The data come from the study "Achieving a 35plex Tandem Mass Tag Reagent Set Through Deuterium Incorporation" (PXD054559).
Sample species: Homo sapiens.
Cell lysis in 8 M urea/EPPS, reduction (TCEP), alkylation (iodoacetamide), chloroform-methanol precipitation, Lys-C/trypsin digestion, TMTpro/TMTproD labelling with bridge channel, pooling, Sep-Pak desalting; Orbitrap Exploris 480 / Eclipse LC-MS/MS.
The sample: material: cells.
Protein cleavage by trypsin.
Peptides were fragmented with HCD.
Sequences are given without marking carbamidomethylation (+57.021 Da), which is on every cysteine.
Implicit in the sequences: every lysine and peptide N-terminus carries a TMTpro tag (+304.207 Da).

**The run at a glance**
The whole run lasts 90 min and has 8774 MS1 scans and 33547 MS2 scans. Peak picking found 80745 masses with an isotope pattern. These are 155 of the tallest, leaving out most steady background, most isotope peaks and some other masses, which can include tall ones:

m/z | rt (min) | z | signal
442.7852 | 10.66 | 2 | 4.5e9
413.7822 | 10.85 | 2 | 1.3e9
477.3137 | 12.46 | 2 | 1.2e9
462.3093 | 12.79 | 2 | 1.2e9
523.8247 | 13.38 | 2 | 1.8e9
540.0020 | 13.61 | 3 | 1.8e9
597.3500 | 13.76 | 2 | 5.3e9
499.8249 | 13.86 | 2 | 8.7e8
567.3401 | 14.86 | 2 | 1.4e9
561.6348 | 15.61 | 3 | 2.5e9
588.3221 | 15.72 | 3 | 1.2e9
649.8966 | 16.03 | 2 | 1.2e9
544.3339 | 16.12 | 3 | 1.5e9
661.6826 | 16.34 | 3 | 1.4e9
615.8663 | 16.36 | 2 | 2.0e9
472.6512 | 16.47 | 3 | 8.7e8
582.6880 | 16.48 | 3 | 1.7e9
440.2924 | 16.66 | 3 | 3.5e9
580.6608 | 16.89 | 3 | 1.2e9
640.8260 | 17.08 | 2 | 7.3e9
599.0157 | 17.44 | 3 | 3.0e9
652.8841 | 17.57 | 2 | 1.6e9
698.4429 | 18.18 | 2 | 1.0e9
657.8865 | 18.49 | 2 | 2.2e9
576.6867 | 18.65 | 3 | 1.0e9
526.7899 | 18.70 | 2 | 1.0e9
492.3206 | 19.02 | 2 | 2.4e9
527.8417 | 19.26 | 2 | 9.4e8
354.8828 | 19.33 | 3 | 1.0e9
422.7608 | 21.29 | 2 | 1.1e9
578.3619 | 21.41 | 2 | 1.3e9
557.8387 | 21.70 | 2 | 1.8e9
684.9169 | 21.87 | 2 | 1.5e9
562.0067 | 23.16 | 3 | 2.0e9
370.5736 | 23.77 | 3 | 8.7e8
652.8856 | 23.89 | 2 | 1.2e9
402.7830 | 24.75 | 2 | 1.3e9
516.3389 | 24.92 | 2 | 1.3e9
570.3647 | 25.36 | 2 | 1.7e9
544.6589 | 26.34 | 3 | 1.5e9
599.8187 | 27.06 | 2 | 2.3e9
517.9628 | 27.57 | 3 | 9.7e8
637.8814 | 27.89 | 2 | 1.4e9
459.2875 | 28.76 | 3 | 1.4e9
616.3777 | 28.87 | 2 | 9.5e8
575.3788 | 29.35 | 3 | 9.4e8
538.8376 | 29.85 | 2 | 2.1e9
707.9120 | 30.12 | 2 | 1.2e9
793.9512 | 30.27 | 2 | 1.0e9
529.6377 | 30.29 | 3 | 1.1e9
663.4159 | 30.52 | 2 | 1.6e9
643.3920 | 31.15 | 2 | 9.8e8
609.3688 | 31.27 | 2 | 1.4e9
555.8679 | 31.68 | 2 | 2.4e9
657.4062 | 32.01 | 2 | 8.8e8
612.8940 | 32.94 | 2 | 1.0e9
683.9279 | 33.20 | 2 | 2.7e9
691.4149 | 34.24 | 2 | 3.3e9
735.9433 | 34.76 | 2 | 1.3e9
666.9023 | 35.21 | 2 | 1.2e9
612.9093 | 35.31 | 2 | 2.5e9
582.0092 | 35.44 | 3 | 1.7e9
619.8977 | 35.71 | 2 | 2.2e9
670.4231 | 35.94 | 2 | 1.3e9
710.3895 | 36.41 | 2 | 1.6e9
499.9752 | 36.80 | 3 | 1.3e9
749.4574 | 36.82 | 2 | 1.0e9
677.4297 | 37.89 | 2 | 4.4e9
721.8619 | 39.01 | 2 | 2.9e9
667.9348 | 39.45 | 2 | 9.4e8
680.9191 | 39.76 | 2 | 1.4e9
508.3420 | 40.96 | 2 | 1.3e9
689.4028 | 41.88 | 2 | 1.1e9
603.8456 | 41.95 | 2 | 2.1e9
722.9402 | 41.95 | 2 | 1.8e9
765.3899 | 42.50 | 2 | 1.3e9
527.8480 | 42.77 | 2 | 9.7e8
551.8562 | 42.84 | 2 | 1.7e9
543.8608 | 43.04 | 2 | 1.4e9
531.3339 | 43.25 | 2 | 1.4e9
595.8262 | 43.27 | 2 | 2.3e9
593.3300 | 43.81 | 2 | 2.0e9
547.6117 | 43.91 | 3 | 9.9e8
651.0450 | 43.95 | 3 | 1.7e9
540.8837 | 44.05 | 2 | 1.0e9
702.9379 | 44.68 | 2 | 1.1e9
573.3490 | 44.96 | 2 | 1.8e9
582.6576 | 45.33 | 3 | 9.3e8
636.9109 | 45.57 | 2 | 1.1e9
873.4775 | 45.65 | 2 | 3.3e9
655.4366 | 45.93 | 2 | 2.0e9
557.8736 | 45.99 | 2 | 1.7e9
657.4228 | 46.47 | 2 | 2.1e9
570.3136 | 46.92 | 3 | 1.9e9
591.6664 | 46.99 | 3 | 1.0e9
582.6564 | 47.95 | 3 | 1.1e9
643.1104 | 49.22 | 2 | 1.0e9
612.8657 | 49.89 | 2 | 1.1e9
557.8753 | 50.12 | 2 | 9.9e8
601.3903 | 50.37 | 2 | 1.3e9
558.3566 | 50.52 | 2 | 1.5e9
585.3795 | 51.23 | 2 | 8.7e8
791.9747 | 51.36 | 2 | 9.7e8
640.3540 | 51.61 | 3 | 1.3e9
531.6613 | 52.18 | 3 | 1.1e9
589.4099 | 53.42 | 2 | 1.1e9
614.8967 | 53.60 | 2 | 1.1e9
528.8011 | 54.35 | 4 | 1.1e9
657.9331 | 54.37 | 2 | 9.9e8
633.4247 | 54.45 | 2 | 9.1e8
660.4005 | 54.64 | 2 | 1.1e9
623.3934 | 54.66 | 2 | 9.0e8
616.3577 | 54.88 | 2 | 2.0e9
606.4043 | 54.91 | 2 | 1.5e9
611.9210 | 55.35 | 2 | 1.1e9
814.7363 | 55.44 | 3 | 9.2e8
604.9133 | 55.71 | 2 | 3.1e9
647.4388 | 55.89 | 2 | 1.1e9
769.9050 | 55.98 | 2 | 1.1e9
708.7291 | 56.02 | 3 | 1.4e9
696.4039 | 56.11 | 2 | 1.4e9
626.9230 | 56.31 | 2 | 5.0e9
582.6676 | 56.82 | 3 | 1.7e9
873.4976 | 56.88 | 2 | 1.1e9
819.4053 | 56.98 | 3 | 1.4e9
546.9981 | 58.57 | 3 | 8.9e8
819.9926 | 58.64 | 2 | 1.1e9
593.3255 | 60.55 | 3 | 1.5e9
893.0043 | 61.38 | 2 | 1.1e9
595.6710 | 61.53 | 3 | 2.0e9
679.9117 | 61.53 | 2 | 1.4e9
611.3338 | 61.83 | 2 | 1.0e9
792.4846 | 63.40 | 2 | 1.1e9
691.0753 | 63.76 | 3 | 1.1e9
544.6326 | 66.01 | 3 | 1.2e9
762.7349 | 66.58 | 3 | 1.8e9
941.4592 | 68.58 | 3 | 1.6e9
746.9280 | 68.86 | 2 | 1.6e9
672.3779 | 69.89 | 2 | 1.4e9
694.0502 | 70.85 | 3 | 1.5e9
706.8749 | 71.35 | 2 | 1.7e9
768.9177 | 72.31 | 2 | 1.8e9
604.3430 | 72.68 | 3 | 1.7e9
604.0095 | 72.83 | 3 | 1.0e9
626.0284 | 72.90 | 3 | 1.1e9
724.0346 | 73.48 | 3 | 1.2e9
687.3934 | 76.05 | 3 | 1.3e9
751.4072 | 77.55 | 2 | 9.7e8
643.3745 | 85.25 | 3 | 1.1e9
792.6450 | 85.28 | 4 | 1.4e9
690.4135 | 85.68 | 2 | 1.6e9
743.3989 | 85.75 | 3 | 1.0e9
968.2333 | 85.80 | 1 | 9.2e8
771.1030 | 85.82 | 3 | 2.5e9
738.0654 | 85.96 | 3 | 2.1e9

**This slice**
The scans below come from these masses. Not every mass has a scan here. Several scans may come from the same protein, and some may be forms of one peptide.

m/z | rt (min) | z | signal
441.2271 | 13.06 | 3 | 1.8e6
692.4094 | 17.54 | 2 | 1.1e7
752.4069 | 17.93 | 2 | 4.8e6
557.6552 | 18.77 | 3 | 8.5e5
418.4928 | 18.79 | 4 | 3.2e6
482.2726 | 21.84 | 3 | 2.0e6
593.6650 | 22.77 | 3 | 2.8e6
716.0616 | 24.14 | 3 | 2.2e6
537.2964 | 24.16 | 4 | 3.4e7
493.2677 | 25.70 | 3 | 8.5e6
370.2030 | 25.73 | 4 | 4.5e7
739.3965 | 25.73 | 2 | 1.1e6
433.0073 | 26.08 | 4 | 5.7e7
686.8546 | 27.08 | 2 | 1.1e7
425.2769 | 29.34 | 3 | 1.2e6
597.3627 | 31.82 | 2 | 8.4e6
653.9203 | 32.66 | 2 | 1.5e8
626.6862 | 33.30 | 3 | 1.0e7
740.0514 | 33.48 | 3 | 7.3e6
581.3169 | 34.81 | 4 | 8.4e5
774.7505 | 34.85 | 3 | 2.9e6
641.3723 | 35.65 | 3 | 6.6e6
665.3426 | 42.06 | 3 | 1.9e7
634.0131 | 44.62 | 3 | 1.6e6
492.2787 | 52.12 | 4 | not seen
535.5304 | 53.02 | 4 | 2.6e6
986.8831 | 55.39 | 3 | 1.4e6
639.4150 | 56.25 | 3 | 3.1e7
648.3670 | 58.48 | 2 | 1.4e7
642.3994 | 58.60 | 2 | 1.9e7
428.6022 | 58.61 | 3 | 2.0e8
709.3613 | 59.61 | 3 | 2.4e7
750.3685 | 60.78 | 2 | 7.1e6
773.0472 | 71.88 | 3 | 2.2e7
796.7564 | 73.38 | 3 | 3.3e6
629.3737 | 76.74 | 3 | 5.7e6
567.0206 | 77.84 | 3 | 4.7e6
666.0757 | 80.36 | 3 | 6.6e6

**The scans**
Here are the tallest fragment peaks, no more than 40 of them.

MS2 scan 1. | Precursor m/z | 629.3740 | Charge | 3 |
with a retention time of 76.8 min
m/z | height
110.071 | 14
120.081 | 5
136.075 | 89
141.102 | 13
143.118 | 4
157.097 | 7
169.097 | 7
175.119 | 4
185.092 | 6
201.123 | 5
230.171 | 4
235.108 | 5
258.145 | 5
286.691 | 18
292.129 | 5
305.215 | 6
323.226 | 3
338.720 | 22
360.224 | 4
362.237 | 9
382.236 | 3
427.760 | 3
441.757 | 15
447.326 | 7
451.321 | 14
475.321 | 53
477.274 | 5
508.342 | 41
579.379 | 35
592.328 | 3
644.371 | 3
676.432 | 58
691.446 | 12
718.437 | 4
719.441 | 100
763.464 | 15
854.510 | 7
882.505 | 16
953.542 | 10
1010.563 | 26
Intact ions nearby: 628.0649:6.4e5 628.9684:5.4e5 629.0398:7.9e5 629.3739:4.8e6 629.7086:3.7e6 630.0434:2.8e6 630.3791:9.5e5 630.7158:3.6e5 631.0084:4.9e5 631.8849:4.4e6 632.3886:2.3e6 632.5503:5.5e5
Best hit: GLPFYAGLSPAGK
Confidence in the match: near certain, 99%
Peaks accounted for:
451.321  y1
508.342  y2
579.379  y3
676.432  y4
338.720  y4++
763.464  y5
382.236  y5++
362.237  b1
475.321  b2
719.441  b4
882.505  b5
953.542  b6
1010.563  b7
447.326  a2
691.446  a4
854.510  a5
141.102  int PA-CO
157.097  int SP-CO
169.097  int PA
185.092  int SP
201.123  int LS
235.108  int YA
258.145  int GLS
292.129  int YAG
120.081  imm F
136.075  imm Y
305.215  whole tag

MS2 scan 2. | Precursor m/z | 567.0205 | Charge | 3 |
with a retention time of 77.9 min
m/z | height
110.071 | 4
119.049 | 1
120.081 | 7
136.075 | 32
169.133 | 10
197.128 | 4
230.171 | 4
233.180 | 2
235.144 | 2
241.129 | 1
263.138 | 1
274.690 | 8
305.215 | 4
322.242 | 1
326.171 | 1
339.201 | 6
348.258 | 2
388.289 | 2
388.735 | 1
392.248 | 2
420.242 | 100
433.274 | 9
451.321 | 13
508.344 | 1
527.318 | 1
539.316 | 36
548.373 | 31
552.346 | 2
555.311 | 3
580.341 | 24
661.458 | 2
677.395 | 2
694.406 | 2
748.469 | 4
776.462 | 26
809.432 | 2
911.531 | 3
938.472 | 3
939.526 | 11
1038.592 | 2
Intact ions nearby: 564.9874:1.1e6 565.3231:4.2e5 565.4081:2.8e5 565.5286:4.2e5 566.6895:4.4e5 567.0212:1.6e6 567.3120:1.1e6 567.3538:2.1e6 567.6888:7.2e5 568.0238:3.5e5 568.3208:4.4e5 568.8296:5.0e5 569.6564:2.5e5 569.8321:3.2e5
Best hit: QFPVYVLPK
Confidence in the match: near certain, 99%
Peaks accounted for:
451.321  y1
548.373  y2
274.690  y2++
661.458  y3
433.274  b1
580.341  b2
677.395  b3
776.462  b4
939.526  b5
1038.592  b6
552.346  a2
748.469  a4
911.531  a5
169.133  int PV-CO
197.128  int PV
235.144  int VY-CO
263.138  int VY
120.081  imm F
136.075  imm Y
305.215  whole tag

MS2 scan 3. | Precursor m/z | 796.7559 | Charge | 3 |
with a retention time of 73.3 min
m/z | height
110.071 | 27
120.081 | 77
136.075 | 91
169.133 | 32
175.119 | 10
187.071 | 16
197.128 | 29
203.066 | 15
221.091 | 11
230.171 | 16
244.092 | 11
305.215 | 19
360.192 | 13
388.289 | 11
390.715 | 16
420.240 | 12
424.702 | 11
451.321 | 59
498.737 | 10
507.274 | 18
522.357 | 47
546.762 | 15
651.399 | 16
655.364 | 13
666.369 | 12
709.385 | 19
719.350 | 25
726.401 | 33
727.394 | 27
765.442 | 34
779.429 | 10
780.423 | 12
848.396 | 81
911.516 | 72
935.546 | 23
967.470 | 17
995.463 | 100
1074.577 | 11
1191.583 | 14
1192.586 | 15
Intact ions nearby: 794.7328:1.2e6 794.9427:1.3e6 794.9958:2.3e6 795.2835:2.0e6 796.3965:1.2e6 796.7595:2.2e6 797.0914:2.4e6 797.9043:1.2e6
Best hit: DSPDEFPVYVGINEAK
Confidence in the match: near certain, 99%
Peaks accounted for:
451.321  y1
522.357  y2
651.399  y3
765.442  y4
935.546  y6
420.240  b1
507.274  b2
719.350  b4
848.396  b5
995.463  b6
1191.583  b8
967.470  a6
169.133  int PV-CO
197.128  int PV
244.092  int NE
360.192  int PVY
120.081  imm F
136.075  imm Y
305.215  whole tag
1192.586  b8 M+1

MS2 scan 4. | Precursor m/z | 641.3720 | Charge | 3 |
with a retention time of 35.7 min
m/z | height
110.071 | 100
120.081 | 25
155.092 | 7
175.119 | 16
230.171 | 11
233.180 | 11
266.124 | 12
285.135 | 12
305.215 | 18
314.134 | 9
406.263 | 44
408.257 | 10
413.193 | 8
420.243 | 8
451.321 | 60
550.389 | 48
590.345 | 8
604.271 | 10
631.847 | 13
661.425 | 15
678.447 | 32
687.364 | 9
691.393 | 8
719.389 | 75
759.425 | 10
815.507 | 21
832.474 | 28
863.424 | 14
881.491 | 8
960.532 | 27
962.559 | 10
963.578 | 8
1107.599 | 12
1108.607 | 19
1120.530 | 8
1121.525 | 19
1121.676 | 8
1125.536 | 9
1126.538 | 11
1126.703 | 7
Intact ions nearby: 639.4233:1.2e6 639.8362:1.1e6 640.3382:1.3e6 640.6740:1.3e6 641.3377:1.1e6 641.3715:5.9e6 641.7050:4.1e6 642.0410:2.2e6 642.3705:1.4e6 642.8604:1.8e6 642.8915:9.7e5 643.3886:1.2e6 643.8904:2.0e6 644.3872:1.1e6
Best hit: TPSEIQFHQVK
Confidence in the match: near certain, 99%
Peaks accounted for:
451.321  y1
550.389  y2
678.447  y3
815.507  y4
408.257  y4++
406.263  b1
590.345  b3
719.389  b4
832.474  b5
960.532  b6
1107.599  b7
661.425  y3-NH3
691.393  a4
266.124  int HQ
285.135  int FH
314.134  int PSE
413.193  int QFH
110.071  imm H
120.081  imm F
305.215  whole tag

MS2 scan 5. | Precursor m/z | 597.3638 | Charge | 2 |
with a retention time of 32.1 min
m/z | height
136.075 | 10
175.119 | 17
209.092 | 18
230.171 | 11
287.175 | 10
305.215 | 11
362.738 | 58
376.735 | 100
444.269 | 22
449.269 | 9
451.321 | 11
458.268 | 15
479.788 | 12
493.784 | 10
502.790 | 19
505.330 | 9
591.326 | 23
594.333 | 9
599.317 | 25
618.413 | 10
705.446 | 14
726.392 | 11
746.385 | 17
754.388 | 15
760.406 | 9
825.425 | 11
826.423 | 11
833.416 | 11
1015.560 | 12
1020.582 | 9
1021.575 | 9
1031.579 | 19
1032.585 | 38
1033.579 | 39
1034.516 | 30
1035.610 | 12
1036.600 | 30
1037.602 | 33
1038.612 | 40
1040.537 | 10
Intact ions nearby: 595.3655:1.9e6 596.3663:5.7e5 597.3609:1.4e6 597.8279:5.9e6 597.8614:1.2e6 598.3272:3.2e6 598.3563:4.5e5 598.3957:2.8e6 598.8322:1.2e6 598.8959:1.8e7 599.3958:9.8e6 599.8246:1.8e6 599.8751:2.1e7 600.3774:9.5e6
Best hit: TVLSLNSR
Confidence in the match: very likely, 90%
Peaks accounted for:
175.119  y1
505.330  b2
618.413  b3
705.446  b4
305.215  whole tag

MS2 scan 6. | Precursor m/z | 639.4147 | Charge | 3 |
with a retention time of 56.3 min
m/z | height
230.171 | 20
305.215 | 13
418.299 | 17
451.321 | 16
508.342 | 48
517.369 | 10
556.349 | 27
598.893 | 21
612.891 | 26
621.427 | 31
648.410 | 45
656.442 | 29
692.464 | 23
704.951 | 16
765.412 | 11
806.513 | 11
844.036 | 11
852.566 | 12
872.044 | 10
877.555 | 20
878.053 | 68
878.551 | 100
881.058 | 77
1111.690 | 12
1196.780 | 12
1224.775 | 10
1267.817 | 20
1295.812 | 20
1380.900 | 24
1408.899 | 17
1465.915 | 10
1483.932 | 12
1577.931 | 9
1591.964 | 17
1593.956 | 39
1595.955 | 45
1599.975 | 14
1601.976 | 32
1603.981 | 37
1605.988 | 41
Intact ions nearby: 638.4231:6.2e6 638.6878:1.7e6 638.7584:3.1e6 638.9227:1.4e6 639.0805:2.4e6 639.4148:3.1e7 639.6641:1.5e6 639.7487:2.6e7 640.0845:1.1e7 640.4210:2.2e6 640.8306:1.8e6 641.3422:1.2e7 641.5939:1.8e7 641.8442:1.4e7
Best hit: LVRPVQNLALGK
Confidence in the match: near certain, 99%
Peaks accounted for:
451.321  y1
508.342  y2
621.427  y3
692.464  y4
418.299  b1
517.369  b2
1111.690  b7
556.349  b7++
1224.775  b8
612.891  b8++
1295.812  b9
648.410  b9++
1408.899  b10
704.951  b10++
1465.915  b11
656.442  b3-NH3
852.566  b5-NH3
1196.780  a8
1267.817  a9
1380.900  a10
305.215  whole tag

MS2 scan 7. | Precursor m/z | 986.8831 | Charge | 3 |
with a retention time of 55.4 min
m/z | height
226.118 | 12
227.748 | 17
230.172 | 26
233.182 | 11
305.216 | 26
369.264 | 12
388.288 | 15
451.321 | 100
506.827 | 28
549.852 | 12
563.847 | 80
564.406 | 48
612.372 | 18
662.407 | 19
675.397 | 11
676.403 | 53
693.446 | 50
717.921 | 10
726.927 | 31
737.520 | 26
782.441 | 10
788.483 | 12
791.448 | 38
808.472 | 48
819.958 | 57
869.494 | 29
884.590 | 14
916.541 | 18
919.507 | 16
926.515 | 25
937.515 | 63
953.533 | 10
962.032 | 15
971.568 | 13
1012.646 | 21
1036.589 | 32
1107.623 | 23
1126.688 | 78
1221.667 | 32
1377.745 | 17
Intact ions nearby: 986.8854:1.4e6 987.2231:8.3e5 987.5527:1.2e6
Best hit: KFQNPQTEGVNAVEDEIK
Confidence in the match: near certain, 99%
Peaks accounted for:
451.321  y1
564.406  y2
693.446  y3
808.472  y4
937.515  y5
1036.589  y6
1107.623  y7
1221.667  y8
1377.745  y10
737.520  b1
369.264  b1++
884.590  b2
1012.646  b3
506.827  b3++
1126.688  b4
563.847  b4++
612.372  b5++
676.403  b6++
726.927  b7++
791.448  b8++
819.958  b9++
869.494  b10++
926.515  b11++
962.032  b12++
919.507  y5-H2O
717.921  b7-H2O++
782.441  b8-H2O++
226.118  int PQ
305.216  whole tag

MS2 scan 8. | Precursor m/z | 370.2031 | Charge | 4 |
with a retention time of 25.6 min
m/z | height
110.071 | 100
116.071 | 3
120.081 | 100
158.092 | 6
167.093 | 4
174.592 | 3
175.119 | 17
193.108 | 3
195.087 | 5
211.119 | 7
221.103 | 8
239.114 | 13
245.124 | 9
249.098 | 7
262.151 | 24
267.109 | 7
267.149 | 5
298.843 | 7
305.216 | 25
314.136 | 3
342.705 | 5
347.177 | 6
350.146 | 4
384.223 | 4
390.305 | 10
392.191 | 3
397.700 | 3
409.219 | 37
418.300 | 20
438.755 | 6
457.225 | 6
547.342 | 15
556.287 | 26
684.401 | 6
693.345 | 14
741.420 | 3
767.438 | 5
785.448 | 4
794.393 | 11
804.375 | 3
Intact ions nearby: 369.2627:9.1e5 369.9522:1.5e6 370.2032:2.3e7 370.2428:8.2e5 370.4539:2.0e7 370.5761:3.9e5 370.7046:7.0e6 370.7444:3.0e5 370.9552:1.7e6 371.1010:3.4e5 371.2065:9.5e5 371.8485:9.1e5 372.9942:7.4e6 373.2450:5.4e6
Best hit: LEHTHFFSR
Confidence in the match: near certain, 99%
Peaks accounted for:
175.119  y1
262.151  y2
409.219  y3
556.287  y4
693.345  y5
347.177  y5++
794.393  y6
397.700  y6++
418.300  b1
547.342  b2
684.401  b3
342.705  b3++
785.448  b4
158.092  y1-NH3
245.124  y2-NH3
392.191  y3-NH3
457.225  y7-H2O++
767.438  b4-H2O
384.223  b4-H2O++
390.305  a1
211.119  int HT-CO
221.103  int HT-H2O
239.114  int HT
249.098  int EH-H2O
267.109  int EH
110.071  imm H
120.081  imm F
305.216  whole tag

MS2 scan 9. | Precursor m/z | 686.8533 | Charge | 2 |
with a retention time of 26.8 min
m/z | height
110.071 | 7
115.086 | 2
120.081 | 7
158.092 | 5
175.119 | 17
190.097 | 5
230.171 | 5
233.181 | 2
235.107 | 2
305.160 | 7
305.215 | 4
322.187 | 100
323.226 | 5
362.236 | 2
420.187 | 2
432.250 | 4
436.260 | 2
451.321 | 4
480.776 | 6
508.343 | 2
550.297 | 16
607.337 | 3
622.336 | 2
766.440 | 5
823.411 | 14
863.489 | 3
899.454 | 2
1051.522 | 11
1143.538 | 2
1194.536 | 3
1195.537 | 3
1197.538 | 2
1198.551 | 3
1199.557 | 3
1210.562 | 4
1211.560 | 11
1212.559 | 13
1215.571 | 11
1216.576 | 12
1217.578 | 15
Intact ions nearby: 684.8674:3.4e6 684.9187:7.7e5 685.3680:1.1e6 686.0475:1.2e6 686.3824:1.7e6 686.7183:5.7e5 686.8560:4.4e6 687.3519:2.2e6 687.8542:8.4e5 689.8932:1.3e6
Best hit: GSGTTDLDFR
Confidence in the match: near certain, 99%
Peaks accounted for:
175.119  y1
322.187  y2
550.297  y4
362.236  b1
607.337  b4
823.411  b6
1051.522  b8
158.092  y1-NH3
305.160  y2-NH3
420.187  y3-NH3
120.081  imm F
305.215  whole tag

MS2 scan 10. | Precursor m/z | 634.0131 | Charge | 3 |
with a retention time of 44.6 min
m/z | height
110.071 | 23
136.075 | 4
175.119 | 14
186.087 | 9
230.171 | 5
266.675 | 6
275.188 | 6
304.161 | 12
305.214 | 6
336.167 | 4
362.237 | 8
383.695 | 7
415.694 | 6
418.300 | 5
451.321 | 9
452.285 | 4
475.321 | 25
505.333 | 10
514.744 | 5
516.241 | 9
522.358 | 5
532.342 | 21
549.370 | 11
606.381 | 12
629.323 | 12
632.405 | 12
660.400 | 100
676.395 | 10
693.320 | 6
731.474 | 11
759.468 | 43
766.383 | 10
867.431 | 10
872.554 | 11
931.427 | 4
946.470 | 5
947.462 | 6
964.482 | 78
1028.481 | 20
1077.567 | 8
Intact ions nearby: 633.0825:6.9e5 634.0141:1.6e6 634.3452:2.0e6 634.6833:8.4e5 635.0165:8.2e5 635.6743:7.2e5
Best hit: GIGQVLPTHLM[Oxidation]EER
Confidence in the match: near certain, 99%
Peaks accounted for:
175.119  y1
304.161  y2
693.320  y5
415.694  y6++
931.427  y7
1028.481  y8
514.744  y8++
362.237  b1
475.321  b2
532.342  b3
660.400  b4
759.468  b5
872.554  b6
516.241  y4-CH4SO
629.323  y5-CH4SO
766.383  y6-CH4SO
383.695  y6-CH4SO++
867.431  y7-CH4SO
964.482  y8-CH4SO
1077.567  y9-CH4SO
632.405  a4
731.474  a5
186.087  int GQ
336.167  int PTH
110.071  imm H
305.214  whole tag

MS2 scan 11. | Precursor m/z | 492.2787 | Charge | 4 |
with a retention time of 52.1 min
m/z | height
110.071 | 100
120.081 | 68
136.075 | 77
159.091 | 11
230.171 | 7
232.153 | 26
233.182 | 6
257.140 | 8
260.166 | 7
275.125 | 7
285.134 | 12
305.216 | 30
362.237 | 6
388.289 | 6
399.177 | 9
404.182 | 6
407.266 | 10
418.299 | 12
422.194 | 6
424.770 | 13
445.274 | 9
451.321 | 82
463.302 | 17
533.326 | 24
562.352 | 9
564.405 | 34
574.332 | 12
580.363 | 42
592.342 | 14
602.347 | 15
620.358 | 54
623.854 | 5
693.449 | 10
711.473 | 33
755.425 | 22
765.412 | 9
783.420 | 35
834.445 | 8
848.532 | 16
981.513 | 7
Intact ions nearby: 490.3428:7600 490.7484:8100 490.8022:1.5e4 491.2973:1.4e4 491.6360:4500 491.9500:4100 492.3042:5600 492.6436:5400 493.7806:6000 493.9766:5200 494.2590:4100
Best hit: WTQNFHHFLK
Confidence in the match: near certain, 99%
Peaks accounted for:
451.321  y1
564.405  y2
711.473  y3
848.532  y4
424.770  y4++
623.854  y7++
592.342  b2
834.445  b4
981.513  b5
574.332  b2-H2O
463.302  a1
257.140  int FH-CO
275.125  int HH
285.134  int FH
399.177  int NFH
422.194  int FHH
110.071  imm H
120.081  imm F
159.091  imm W
305.216  whole tag

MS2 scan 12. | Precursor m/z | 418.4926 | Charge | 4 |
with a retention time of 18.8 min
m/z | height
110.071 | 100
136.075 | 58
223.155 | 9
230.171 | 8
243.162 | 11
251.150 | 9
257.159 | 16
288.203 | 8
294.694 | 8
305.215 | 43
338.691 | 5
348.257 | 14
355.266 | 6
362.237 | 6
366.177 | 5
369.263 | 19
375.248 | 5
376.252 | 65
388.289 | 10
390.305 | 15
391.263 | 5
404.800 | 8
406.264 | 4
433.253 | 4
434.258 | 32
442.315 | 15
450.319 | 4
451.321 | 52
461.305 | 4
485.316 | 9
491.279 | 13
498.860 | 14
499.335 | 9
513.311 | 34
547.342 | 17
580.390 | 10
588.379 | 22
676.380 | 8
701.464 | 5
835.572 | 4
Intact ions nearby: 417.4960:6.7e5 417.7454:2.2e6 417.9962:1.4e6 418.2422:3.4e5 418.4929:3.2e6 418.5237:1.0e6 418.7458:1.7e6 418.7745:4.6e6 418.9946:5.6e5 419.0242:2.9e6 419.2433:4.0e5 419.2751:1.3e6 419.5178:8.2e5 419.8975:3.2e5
Best hit: ADGGDIHIHK
Confidence in the match: near certain, 99%
Peaks accounted for:
451.321  y1
588.379  y2
294.694  y2++
701.464  y3
376.252  b1
491.279  b2
348.257  a1
223.155  int IH-CO
251.150  int IH
366.177  int DIH
110.071  imm H
305.215  whole tag

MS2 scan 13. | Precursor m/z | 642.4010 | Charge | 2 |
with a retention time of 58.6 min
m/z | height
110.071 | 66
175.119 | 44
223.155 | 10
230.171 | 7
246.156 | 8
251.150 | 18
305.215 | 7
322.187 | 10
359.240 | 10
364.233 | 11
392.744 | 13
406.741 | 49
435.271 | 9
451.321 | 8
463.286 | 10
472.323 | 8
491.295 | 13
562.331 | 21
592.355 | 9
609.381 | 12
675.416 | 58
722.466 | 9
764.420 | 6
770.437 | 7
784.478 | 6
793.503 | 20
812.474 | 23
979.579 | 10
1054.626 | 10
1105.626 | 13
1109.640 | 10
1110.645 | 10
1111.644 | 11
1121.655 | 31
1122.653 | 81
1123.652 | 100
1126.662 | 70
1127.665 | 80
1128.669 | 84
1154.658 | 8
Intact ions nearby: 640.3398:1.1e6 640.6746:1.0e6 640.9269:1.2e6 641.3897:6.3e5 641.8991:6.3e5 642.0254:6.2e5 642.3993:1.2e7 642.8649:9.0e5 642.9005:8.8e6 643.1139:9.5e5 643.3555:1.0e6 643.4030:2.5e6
Best hit: WALHILAR
Confidence in the match: near certain, 99%
Peaks accounted for:
175.119  y1
246.156  y2
359.240  y3
472.323  y4
609.381  y5
722.466  y6
793.503  y7
491.295  b1
562.331  b2
675.416  b3
812.474  b4
406.741  b4++
463.286  b5++
592.355  y5-NH3
784.478  a4
322.187  int ALH
364.233  int LHI
435.271  int ALHI
110.071  imm H
305.215  whole tag

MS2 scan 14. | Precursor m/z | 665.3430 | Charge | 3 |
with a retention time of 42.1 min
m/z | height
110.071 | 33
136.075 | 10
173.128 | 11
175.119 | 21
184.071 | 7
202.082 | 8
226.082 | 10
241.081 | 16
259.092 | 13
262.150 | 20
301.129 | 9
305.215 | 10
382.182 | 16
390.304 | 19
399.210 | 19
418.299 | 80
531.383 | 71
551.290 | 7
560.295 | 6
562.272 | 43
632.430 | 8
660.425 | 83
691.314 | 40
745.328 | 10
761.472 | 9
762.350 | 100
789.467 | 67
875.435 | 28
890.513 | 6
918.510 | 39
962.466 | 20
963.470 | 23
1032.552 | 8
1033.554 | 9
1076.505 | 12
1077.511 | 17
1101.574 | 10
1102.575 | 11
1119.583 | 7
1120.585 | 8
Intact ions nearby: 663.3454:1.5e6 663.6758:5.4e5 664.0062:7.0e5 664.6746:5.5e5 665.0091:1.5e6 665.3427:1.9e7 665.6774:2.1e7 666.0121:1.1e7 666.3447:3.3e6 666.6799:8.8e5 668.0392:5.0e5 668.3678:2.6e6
Best hit: ILEEENSLAEYHSR
Confidence in the match: near certain, 99%
Peaks accounted for:
175.119  y1
262.150  y2
399.210  y3
562.272  y4
691.314  y5
762.350  y6
875.435  y7
962.466  y8
1076.505  y9
418.299  b1
531.383  b2
660.425  b3
789.467  b4
918.510  b5
1032.552  b6
1119.583  b7
382.182  y3-NH3
745.328  y6-NH3
1101.574  b7-H2O
390.304  a1
632.430  a3
761.472  a4
890.513  a5
184.071  int NS-H2O
202.082  int NS
241.081  int EE-H2O
259.092  int EE
301.129  int YH
110.071  imm H
136.075  imm Y
305.215  whole tag
963.470  y8 M+1
1033.554  b6 M+1
1102.575  b7-H2O M+1
1120.585  b7 M+1

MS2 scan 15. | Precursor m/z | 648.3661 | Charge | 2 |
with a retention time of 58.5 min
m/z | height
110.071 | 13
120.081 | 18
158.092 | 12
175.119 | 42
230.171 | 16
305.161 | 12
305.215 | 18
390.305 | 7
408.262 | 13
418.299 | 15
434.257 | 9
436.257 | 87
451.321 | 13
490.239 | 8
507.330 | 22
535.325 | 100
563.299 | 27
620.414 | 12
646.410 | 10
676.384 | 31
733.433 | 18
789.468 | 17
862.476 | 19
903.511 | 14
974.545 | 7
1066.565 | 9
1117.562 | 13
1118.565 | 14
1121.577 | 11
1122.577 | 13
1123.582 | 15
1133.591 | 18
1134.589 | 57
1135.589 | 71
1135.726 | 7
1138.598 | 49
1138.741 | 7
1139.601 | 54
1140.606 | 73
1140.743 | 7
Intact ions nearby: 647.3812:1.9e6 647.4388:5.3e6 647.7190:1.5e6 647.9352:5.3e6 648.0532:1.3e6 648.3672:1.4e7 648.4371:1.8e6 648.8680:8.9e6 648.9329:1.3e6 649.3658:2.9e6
Best hit: EEILNAFR
Confidence in the match: near certain, 99%
Peaks accounted for:
175.119  y1
733.433  y6
862.476  y7
434.257  b1
563.299  b2
676.384  b3
789.468  b4
903.511  b5
974.545  b6
158.092  y1-NH3
305.161  y2-NH3
490.239  y4-NH3
120.081  imm F
305.215  whole tag

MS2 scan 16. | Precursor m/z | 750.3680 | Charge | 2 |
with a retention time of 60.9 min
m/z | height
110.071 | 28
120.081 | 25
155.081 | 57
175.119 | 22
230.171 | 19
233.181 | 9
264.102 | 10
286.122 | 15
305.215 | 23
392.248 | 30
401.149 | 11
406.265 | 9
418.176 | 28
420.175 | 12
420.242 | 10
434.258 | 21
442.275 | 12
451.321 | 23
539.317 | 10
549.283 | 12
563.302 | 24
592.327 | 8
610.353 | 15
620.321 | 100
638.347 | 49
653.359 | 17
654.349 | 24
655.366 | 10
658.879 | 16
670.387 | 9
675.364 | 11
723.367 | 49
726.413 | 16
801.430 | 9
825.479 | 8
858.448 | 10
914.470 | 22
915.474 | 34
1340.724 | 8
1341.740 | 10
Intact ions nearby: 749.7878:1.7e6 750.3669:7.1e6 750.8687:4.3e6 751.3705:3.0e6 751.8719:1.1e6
Best hit: SFNFGGPAPGMN
Confidence in the match: near certain, 99%
Peaks accounted for:
264.102  y2
418.176  y4
392.248  b1
539.317  b2
653.359  b3
914.470  b6
401.149  y4-NH3
120.081  imm F
305.215  whole tag

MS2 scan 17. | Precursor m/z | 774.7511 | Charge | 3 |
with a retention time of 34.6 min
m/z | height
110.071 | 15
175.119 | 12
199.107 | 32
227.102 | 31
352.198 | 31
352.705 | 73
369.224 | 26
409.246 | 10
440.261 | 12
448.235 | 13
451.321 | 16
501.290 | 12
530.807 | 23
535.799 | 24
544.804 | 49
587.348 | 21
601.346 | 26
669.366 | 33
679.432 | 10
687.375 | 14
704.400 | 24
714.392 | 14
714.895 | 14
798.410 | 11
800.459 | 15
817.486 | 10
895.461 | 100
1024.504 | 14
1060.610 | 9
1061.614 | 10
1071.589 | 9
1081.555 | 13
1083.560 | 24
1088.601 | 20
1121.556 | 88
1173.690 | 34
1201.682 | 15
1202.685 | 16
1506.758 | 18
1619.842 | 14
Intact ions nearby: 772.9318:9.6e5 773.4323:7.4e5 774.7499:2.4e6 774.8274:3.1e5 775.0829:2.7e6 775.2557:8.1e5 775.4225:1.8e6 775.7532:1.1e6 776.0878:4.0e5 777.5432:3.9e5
Best hit: RQDLPSSLPEPETQAPPR
Confidence in the match: near certain, 99%
Peaks accounted for:
175.119  y1
369.224  y3
440.261  y4
669.366  y6
798.410  y7
895.461  y8
448.235  y8++
1024.504  y9
1121.556  y10
704.400  b3
352.705  b3++
817.486  b4
409.246  b4++
501.290  b6++
1088.601  b7
544.804  b7++
1201.682  b8
601.346  b8++
714.392  b10++
352.198  y3-NH3
687.375  b3-NH3
800.459  b4-NH3
535.799  b7-H2O++
1060.610  a7
1173.690  a8
199.107  int PE-CO
227.102  int PE
714.895  b10++ M+1
1061.614  a7 M+1
1202.685  b8 M+1

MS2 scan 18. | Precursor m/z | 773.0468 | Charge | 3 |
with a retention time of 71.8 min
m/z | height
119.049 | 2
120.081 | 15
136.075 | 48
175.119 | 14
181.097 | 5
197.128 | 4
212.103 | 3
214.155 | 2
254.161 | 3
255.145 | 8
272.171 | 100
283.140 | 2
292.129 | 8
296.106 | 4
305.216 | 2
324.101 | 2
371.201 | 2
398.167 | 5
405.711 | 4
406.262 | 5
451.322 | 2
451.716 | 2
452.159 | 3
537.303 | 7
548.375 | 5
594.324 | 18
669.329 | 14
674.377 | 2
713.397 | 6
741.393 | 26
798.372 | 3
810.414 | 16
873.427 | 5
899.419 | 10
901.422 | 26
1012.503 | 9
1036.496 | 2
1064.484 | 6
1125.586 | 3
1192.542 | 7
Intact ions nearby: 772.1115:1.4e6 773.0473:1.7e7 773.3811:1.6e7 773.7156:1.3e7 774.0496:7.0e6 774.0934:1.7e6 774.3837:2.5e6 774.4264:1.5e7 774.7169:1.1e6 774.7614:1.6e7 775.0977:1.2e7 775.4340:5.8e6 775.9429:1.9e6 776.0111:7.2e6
Best hit: TMGFCYQILTEPNADPR
Confidence in the match: near certain, 99%
Peaks accounted for:
175.119  y1
272.171  y2
669.329  y6
798.372  y7
899.419  y8
1012.503  y9
1125.586  y10
406.262  b1
537.303  b2
594.324  b3
741.393  b4
901.422  b5
1064.484  b6
1192.542  b7
254.161  y2-H2O
255.145  y2-NH3
713.397  a4
873.427  a5
1036.496  a6
212.103  int PN
283.140  int PNA
292.129  int YQ
296.106  int CY-CO
324.101  int CY
398.167  int PNAD
452.159  int CYQ
120.081  imm F
136.075  imm Y
305.216  whole tag

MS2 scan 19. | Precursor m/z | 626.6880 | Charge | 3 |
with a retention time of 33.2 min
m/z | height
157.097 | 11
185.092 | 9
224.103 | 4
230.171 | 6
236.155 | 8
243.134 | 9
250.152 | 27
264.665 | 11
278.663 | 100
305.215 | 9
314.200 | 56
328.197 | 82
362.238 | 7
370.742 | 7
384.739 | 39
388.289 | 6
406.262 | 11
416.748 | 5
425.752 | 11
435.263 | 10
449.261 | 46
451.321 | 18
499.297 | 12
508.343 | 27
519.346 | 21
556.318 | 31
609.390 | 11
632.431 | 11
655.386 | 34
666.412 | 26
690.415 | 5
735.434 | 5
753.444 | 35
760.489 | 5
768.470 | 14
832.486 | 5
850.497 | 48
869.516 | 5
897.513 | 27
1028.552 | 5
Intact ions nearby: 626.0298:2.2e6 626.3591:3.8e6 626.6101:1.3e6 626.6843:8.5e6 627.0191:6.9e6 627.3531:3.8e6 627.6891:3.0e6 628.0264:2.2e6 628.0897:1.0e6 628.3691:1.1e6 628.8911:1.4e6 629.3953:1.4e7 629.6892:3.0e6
Best hit: GHGVLEMPSGTGK
Confidence in the match: near certain, 99%
Peaks accounted for:
451.321  y1
508.343  y2
609.390  y3
666.412  y4
753.444  y5
850.497  y6
425.752  y6++
362.238  b1
499.297  b2
250.152  b2++
556.318  b3
278.663  b3++
655.386  b4
328.197  b4++
768.470  b5
384.739  b5++
897.513  b6
449.261  b6++
1028.552  b7
735.434  y5-H2O
832.486  y6-H2O
416.748  y6-H2O++
869.516  a6
157.097  int GV
185.092  int PS
243.134  int LE
305.215  whole tag

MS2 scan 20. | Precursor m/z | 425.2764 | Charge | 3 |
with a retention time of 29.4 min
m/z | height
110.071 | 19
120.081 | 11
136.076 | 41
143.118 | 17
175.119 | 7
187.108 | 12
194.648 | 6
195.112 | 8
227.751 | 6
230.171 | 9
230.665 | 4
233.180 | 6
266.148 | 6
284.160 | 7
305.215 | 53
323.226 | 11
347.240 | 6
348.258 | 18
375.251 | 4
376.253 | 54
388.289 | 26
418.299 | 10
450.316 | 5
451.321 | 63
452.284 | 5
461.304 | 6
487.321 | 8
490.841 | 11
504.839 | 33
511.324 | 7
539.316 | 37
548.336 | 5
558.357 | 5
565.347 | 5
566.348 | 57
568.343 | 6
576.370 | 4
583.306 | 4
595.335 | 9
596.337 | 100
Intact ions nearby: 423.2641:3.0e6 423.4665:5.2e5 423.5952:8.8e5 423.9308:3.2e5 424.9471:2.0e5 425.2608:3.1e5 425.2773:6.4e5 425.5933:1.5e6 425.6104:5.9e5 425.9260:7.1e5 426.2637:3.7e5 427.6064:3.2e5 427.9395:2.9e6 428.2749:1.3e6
Best hit: none found

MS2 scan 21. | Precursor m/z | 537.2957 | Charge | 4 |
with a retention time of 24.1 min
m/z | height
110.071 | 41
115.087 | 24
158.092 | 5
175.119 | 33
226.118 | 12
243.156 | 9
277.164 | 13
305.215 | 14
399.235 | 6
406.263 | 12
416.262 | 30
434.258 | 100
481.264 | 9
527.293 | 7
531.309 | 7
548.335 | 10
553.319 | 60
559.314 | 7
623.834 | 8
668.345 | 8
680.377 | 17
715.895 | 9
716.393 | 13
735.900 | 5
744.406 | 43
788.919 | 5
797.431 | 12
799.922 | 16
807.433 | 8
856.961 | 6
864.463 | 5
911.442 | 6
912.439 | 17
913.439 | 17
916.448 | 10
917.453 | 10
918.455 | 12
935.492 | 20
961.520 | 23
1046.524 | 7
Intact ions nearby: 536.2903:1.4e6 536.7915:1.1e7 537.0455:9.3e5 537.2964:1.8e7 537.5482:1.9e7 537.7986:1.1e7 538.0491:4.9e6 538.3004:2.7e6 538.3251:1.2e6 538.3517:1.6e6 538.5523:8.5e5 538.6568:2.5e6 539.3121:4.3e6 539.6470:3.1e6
Best hit: EPQGALERPPVDHGLAR
Confidence in the match: near certain, 99%
Peaks accounted for:
175.119  y1
416.262  y4
553.319  y5
277.164  y5++
668.345  y6
864.463  y8
961.520  y9
481.264  y9++
559.314  y10++
623.834  y11++
680.377  y12++
715.895  y13++
744.406  y14++
856.961  y16++
434.258  b1
531.309  b2
716.393  b4
797.431  b12++
158.092  y1-NH3
399.235  y4-NH3
735.900  y14-NH3++
799.922  y15-NH3++
788.919  b12-NH3++
406.263  a1
226.118  int PQ
110.071  imm H
305.215  whole tag

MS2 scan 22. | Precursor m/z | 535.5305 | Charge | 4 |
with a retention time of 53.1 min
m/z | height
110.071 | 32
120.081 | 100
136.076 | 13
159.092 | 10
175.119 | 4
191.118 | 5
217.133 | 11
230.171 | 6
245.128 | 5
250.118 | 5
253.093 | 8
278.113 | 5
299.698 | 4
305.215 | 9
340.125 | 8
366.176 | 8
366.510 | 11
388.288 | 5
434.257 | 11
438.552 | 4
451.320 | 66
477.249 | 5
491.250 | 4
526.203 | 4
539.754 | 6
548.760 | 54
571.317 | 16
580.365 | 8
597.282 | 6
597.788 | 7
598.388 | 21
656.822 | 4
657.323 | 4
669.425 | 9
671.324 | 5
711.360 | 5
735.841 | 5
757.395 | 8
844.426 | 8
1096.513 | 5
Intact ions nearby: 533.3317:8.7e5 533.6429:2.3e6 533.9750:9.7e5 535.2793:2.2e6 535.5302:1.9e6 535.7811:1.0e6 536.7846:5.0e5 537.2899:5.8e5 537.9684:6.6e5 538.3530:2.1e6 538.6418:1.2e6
Best hit: EHWSHDPFEAFK as its M+1 isotope
Confidence in the match: near certain, 99%
Peaks accounted for:
451.320  y1
598.388  y2
299.698  y2++
669.425  y3
434.257  b1
571.317  b2
757.395  b3
844.426  b4
491.250  b5++
1096.513  b6
548.760  b6++
366.176  b6+++
597.282  b7++
539.754  b6-H2O++
217.133  int PF-CO
245.128  int PF
253.093  int HD
340.125  int SHD
526.203  int WSHD
110.071  imm H
120.081  imm F
159.092  imm W
305.215  whole tag
366.510  b6+++ M+1
597.788  b7++ M+1

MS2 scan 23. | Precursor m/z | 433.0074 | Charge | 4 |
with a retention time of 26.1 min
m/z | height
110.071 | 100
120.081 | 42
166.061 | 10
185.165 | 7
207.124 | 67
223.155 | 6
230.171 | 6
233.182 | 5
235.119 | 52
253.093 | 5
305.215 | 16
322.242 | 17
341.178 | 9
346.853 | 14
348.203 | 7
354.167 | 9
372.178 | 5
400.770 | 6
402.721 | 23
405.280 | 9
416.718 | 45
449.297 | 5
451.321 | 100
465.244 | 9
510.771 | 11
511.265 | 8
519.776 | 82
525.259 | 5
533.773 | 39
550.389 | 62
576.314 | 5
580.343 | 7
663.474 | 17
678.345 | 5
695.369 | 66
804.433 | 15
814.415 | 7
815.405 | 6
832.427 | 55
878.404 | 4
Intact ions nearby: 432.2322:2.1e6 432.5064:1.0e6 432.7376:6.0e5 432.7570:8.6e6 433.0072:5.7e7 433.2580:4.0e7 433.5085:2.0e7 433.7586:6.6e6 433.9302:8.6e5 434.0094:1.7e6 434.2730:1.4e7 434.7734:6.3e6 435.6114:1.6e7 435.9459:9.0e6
Best hit: QFDHPHIVK
Confidence in the match: near certain, 99%
Peaks accounted for:
451.321  y1
550.389  y2
663.474  y3
400.770  y4++
449.297  y5++
580.343  b2
695.369  b3
832.427  b4
416.718  b4++
465.244  b5++
533.773  b6++
678.345  b3-NH3
814.415  b4-H2O
815.405  b4-NH3
525.259  b6-NH3++
405.280  a1
804.433  a4
207.124  int HP-CO
235.119  int HP
253.093  int DH
348.203  int PHI
372.178  int HPH
110.071  imm H
120.081  imm F
305.215  whole tag

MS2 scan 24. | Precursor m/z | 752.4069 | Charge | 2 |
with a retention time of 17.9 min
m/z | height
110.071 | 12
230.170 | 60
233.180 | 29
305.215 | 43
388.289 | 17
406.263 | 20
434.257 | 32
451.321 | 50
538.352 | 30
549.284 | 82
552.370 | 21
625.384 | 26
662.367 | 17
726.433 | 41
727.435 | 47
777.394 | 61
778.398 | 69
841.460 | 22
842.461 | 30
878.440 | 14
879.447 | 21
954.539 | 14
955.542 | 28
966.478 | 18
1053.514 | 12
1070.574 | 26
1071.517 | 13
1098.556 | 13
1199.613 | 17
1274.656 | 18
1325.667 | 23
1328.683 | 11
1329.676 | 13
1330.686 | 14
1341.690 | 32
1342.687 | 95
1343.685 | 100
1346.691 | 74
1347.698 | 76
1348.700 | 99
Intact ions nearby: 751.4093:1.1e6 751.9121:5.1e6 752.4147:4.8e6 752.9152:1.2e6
Best hit: EDIDTSSK as its M+1 isotope
Confidence in the match: very likely, 90%
Peaks accounted for:
451.321  y1
538.352  y2
625.384  y3
726.433  y4
841.460  y5
954.539  y6
434.257  b1
549.284  b2
662.367  b3
777.394  b4
878.440  b5
406.263  a1
305.215  whole tag
727.435  y4 M+1
778.398  b4 M+1
842.461  y5 M+1
879.447  b5 M+1
955.542  y6 M+1

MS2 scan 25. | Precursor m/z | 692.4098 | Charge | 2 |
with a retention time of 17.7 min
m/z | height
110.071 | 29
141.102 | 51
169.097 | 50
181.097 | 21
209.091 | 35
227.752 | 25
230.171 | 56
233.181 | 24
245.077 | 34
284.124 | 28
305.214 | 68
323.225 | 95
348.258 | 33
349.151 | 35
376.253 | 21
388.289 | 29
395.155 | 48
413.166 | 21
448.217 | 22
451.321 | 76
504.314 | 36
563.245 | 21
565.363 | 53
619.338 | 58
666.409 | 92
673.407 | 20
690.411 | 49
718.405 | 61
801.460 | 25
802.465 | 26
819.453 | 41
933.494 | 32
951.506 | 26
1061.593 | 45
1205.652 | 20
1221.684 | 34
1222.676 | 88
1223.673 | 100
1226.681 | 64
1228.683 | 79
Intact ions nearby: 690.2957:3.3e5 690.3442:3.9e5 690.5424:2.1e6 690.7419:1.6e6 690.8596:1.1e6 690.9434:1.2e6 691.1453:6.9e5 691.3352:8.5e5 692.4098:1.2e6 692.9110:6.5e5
Best hit: no peptide assigned

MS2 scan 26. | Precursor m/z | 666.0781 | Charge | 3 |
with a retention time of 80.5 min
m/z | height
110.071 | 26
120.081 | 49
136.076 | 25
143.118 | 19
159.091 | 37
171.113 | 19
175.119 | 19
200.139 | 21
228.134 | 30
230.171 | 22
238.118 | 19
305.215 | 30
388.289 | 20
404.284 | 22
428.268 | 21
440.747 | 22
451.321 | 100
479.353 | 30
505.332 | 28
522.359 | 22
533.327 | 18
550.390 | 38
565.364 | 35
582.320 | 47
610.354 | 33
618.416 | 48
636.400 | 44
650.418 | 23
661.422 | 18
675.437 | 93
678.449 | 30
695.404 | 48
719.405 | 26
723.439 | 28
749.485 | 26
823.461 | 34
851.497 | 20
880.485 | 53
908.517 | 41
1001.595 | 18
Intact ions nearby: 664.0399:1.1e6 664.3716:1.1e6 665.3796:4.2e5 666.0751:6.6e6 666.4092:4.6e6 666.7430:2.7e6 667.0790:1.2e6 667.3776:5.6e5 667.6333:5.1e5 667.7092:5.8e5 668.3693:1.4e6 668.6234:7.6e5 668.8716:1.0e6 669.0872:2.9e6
Best hit: VTLGPTQVFLANK
Confidence in the match: near certain, 99%
Peaks accounted for:
451.321  y1
565.364  y2
636.400  y3
749.485  y4
404.284  b1
505.332  b2
618.416  b3
675.437  b4
1001.595  b7
120.081  imm F
305.215  whole tag

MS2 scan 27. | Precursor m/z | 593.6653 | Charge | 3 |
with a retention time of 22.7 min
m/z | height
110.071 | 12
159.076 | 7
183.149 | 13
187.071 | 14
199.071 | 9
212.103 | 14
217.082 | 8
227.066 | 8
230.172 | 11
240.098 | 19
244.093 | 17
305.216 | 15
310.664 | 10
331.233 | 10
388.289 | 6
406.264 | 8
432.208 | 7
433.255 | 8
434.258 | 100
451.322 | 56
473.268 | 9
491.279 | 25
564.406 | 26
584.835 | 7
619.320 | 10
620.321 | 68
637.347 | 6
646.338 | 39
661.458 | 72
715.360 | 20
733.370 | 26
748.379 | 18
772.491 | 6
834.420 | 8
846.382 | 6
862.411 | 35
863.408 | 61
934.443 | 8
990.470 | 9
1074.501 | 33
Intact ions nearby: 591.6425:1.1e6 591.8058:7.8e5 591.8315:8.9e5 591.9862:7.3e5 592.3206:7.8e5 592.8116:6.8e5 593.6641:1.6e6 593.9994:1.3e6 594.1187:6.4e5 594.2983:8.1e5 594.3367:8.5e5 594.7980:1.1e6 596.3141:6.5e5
Best hit: EPDSEQQPLK
Confidence in the match: near certain, 99%
Peaks accounted for:
451.322  y1
564.406  y2
661.458  y3
331.233  y3++
434.258  b1
646.338  b3
733.370  b4
862.411  b5
990.470  b6
772.491  y4-NH3
715.360  b4-H2O
406.264  a1
834.420  a5
199.071  int SE-H2O
217.082  int SE
305.216  whole tag

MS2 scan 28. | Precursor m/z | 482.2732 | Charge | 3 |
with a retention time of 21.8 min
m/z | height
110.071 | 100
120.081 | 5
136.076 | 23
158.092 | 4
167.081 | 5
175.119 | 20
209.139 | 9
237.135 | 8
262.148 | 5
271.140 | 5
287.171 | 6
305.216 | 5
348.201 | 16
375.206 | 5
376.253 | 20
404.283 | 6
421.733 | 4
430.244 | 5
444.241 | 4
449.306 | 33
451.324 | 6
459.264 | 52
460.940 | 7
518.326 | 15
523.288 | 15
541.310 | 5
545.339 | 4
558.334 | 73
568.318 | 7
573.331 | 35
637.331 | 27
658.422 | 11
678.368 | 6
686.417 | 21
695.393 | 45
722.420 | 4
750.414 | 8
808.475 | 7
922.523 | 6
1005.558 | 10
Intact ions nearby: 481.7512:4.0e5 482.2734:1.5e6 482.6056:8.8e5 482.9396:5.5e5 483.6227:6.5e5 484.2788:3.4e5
Best hit: AM[Oxidation]NLHVGNLR
Confidence in the match: near certain, 99%
Peaks accounted for:
175.119  y1
459.264  y4
558.334  y5
695.393  y6
348.201  y6++
808.475  y7
922.523  y8
376.253  b1
523.288  b2
637.331  b3
750.414  b4
444.241  b5++
158.092  y1-NH3
541.310  y5-NH3
678.368  y6-NH3
1005.558  y9-CH4SO
573.331  b3-CH4SO
686.417  b4-CH4SO
722.420  a4
460.940  parent-CH4SO+++
209.139  int HV-CO
237.135  int HV
271.140  int VGN
110.071  imm H
305.216  whole tag

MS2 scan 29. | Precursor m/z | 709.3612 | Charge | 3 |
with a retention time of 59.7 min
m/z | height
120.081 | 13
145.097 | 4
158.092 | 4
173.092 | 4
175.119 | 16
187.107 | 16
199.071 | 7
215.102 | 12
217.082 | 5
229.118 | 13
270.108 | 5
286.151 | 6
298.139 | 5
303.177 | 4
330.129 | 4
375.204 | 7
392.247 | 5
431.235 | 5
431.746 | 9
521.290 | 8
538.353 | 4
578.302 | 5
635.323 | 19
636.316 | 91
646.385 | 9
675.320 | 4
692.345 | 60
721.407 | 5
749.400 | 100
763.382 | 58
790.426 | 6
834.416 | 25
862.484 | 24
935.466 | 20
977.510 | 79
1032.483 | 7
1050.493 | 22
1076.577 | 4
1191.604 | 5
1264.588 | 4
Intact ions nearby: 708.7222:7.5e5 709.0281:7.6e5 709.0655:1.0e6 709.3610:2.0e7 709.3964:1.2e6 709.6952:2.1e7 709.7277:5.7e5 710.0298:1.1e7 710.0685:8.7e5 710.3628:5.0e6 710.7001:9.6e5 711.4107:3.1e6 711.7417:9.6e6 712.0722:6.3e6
Best hit: SEDLLDVDTAAGGFQQR
Confidence in the match: near certain, 99%
Peaks accounted for:
175.119  y1
303.177  y2
431.235  y3
578.302  y4
635.323  y5
692.345  y6
763.382  y7
834.416  y8
935.466  y9
1050.493  y10
1264.588  y12
392.247  b1
521.290  b2
636.316  b3
749.400  b4
862.484  b5
977.510  b6
1076.577  b7
1191.604  b8
158.092  y1-NH3
286.151  y2-NH3
675.320  y6-NH3
1032.483  y10-H2O
721.407  a4
145.097  int TA-CO
173.092  int TA
187.107  int DV-CO
199.071  int DT-H2O
215.102  int DV
217.082  int DT
229.118  int DL
330.129  int DVD
120.081  imm F

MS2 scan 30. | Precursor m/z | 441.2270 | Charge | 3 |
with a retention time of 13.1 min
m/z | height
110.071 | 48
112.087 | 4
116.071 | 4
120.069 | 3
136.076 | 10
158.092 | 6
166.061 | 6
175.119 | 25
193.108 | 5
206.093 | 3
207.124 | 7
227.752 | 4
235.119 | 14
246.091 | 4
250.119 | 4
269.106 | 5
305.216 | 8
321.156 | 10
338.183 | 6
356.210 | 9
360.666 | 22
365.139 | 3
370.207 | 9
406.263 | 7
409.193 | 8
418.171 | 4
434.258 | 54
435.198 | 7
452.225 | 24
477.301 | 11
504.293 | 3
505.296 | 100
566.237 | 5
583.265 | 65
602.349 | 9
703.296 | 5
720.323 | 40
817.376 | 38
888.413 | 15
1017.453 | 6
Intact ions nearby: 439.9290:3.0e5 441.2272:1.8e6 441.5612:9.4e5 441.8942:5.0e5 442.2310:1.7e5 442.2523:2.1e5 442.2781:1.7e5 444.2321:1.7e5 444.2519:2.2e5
Best hit: EAPHMNYR
Confidence in the match: near certain, 99%
Peaks accounted for:
175.119  y1
338.183  y2
452.225  y3
583.265  y4
720.323  y5
360.666  y5++
817.376  y6
409.193  y6++
888.413  y7
434.258  b1
505.296  b2
602.349  b3
370.207  b4++
158.092  y1-NH3
321.156  y2-NH3
435.198  y3-NH3
566.237  y4-NH3
703.296  y5-NH3
406.263  a1
477.301  a2
207.124  int PH-CO
235.119  int PH
246.091  int MN
269.106  int HM
110.071  imm H
112.087  imm R-NH3
136.076  imm Y
305.216  whole tag

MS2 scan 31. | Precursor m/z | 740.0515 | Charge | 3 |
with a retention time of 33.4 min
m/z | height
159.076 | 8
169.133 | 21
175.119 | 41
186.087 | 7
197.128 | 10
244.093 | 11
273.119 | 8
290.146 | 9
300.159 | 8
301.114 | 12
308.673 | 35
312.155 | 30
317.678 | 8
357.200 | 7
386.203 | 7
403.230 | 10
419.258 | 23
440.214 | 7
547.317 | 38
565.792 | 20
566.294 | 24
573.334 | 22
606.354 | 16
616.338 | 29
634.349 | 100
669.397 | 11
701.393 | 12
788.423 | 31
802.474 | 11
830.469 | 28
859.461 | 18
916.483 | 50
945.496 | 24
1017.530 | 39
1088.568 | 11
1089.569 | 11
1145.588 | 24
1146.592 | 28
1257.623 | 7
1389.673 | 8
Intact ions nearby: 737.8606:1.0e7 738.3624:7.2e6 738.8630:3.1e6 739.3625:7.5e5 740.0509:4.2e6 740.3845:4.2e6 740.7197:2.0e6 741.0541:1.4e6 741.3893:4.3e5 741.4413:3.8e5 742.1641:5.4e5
Best hit: NQSPVDQGATGASQGLLDR
Confidence in the match: near certain, 99%
Peaks accounted for:
175.119  y1
290.146  y2
403.230  y3
573.334  y5
701.393  y6
788.423  y7
859.461  y8
916.483  y9
1017.530  y10
1088.568  y11
1145.588  y12
419.258  b1
547.317  b2
634.349  b3
830.469  b5
945.496  b6
273.119  y2-NH3
386.203  y3-NH3
616.338  b3-H2O
606.354  a3
802.474  a5
159.076  int TG
169.133  int PV-CO
186.087  int QG
197.128  int PV
244.093  int DQ
301.114  int DQG
312.155  int PVD
440.214  int PVDQ
1089.569  y11 M+1
1146.592  y12 M+1

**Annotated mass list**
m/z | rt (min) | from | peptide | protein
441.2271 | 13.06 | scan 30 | EAPHMNYR | RBM6
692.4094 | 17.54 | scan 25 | unknown | -
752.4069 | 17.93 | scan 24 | EDIDTSSK as its M+1 isotope | RBM6
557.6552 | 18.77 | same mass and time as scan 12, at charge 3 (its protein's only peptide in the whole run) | ADGGDIHIHK | KIAA0930 (rests on one peptide)
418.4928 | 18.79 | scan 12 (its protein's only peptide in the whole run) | ADGGDIHIHK | KIAA0930 (rests on one peptide)
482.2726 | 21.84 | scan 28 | AM[Oxidation]NLHVGNLR | PTPN23
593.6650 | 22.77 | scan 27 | EPDSEQQPLK | MGA
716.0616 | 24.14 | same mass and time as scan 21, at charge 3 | EPQGALERPPVDHGLAR | DHTKD1
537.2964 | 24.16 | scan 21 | EPQGALERPPVDHGLAR | DHTKD1
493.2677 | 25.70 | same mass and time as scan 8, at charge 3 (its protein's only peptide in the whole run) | LEHTHFFSR | C11orf54 (rests on one peptide)
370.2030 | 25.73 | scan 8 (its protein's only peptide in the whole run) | LEHTHFFSR | C11orf54 (rests on one peptide)
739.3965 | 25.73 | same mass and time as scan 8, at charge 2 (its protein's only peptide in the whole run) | LEHTHFFSR | C11orf54 (rests on one peptide)
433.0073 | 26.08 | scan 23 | QFDHPHIVK | PTK2
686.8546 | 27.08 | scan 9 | GSGTTDLDFR | RBM6
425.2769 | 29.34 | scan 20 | unknown | -
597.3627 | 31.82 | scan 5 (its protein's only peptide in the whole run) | TVLSLNSR | AMBRA1 (rests on one peptide)
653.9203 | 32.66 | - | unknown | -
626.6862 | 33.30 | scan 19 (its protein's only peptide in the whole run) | GHGVLEMPSGTGK | ERCC2 (rests on one peptide)
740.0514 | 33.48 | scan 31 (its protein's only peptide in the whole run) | NQSPVDQGATGASQGLLDR | SDC1 (rests on one peptide)
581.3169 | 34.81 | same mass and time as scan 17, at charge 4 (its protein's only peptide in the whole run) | RQDLPSSLPEPETQAPPR | PPM1F (rests on one peptide)
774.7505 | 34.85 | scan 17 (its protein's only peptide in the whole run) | RQDLPSSLPEPETQAPPR | PPM1F (rests on one peptide)
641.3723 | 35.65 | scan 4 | TPSEIQFHQVK | MAP4K2
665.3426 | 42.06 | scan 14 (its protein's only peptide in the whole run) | ILEEENSLAEYHSR | TRIP4 (rests on one peptide)
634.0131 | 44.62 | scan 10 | GIGQVLPTHLM[Oxidation]EER | PTK2
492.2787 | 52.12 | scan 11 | WTQNFHHFLK | MAP4K2
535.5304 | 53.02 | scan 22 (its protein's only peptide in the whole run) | EHWSHDPFEAFK as its M+1 isotope | ACY1 (rests on one peptide)
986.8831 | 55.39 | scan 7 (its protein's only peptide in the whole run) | KFQNPQTEGVNAVEDEIK | AAK1 (rests on one peptide)
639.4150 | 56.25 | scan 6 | LVRPVQNLALGK | POLR1B
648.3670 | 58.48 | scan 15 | EEILNAFR | RBM6
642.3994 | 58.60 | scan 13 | WALHILAR | IPO7
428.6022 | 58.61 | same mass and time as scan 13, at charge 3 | WALHILAR | IPO7
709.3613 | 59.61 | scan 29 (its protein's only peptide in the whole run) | SEDLLDVDTAAGGFQQR | FBXO3 (rests on one peptide)
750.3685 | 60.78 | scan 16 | SFNFGGPAPGMN | IPO7
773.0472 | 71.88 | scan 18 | TMGFCYQILTEPNADPR | IPO7
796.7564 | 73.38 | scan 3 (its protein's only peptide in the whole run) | DSPDEFPVYVGINEAK | HPF1 (rests on one peptide)
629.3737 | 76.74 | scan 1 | GLPFYAGLSPAGK | MGA
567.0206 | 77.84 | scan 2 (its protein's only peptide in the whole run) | QFPVYVLPK | ICE2 (rests on one peptide)
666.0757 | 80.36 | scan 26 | VTLGPTQVFLANK | MGA

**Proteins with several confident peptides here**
- Scans 1, 26 and 27: 3 peptides of MAX gene-associated protein (MGA, Q8IWI9). These scans cover residues 1282-1291, 1449-1461 and 2711-2723 of its 3065 residues.
- Scans 4 and 11: 2 peptides of Mitogen-activated protein kinase kinase kinase kinase 2 (MAP4K2, Q12851). These scans cover residues 242-251 and 326-336 of its 820 residues.
- Scans 9, 15, 24 and 30: 4 peptides of RNA-binding protein 6 (RBM6, P78332). These scans cover residues 149-156, 239-248, 470-477 and 1047-1054 of its 1123 residues.
- Scans 10 and 23: 2 peptides of Focal adhesion kinase 1 (PTK2, Q05397). These scans cover residues 477-485 and 798-811 of its 1052 residues.
- Scans 13, 16 and 18: 3 peptides of Importin-7 (IPO7, O95373). These scans cover residues 263-270, 411-427 and 1027-1038 of its 1038 residues.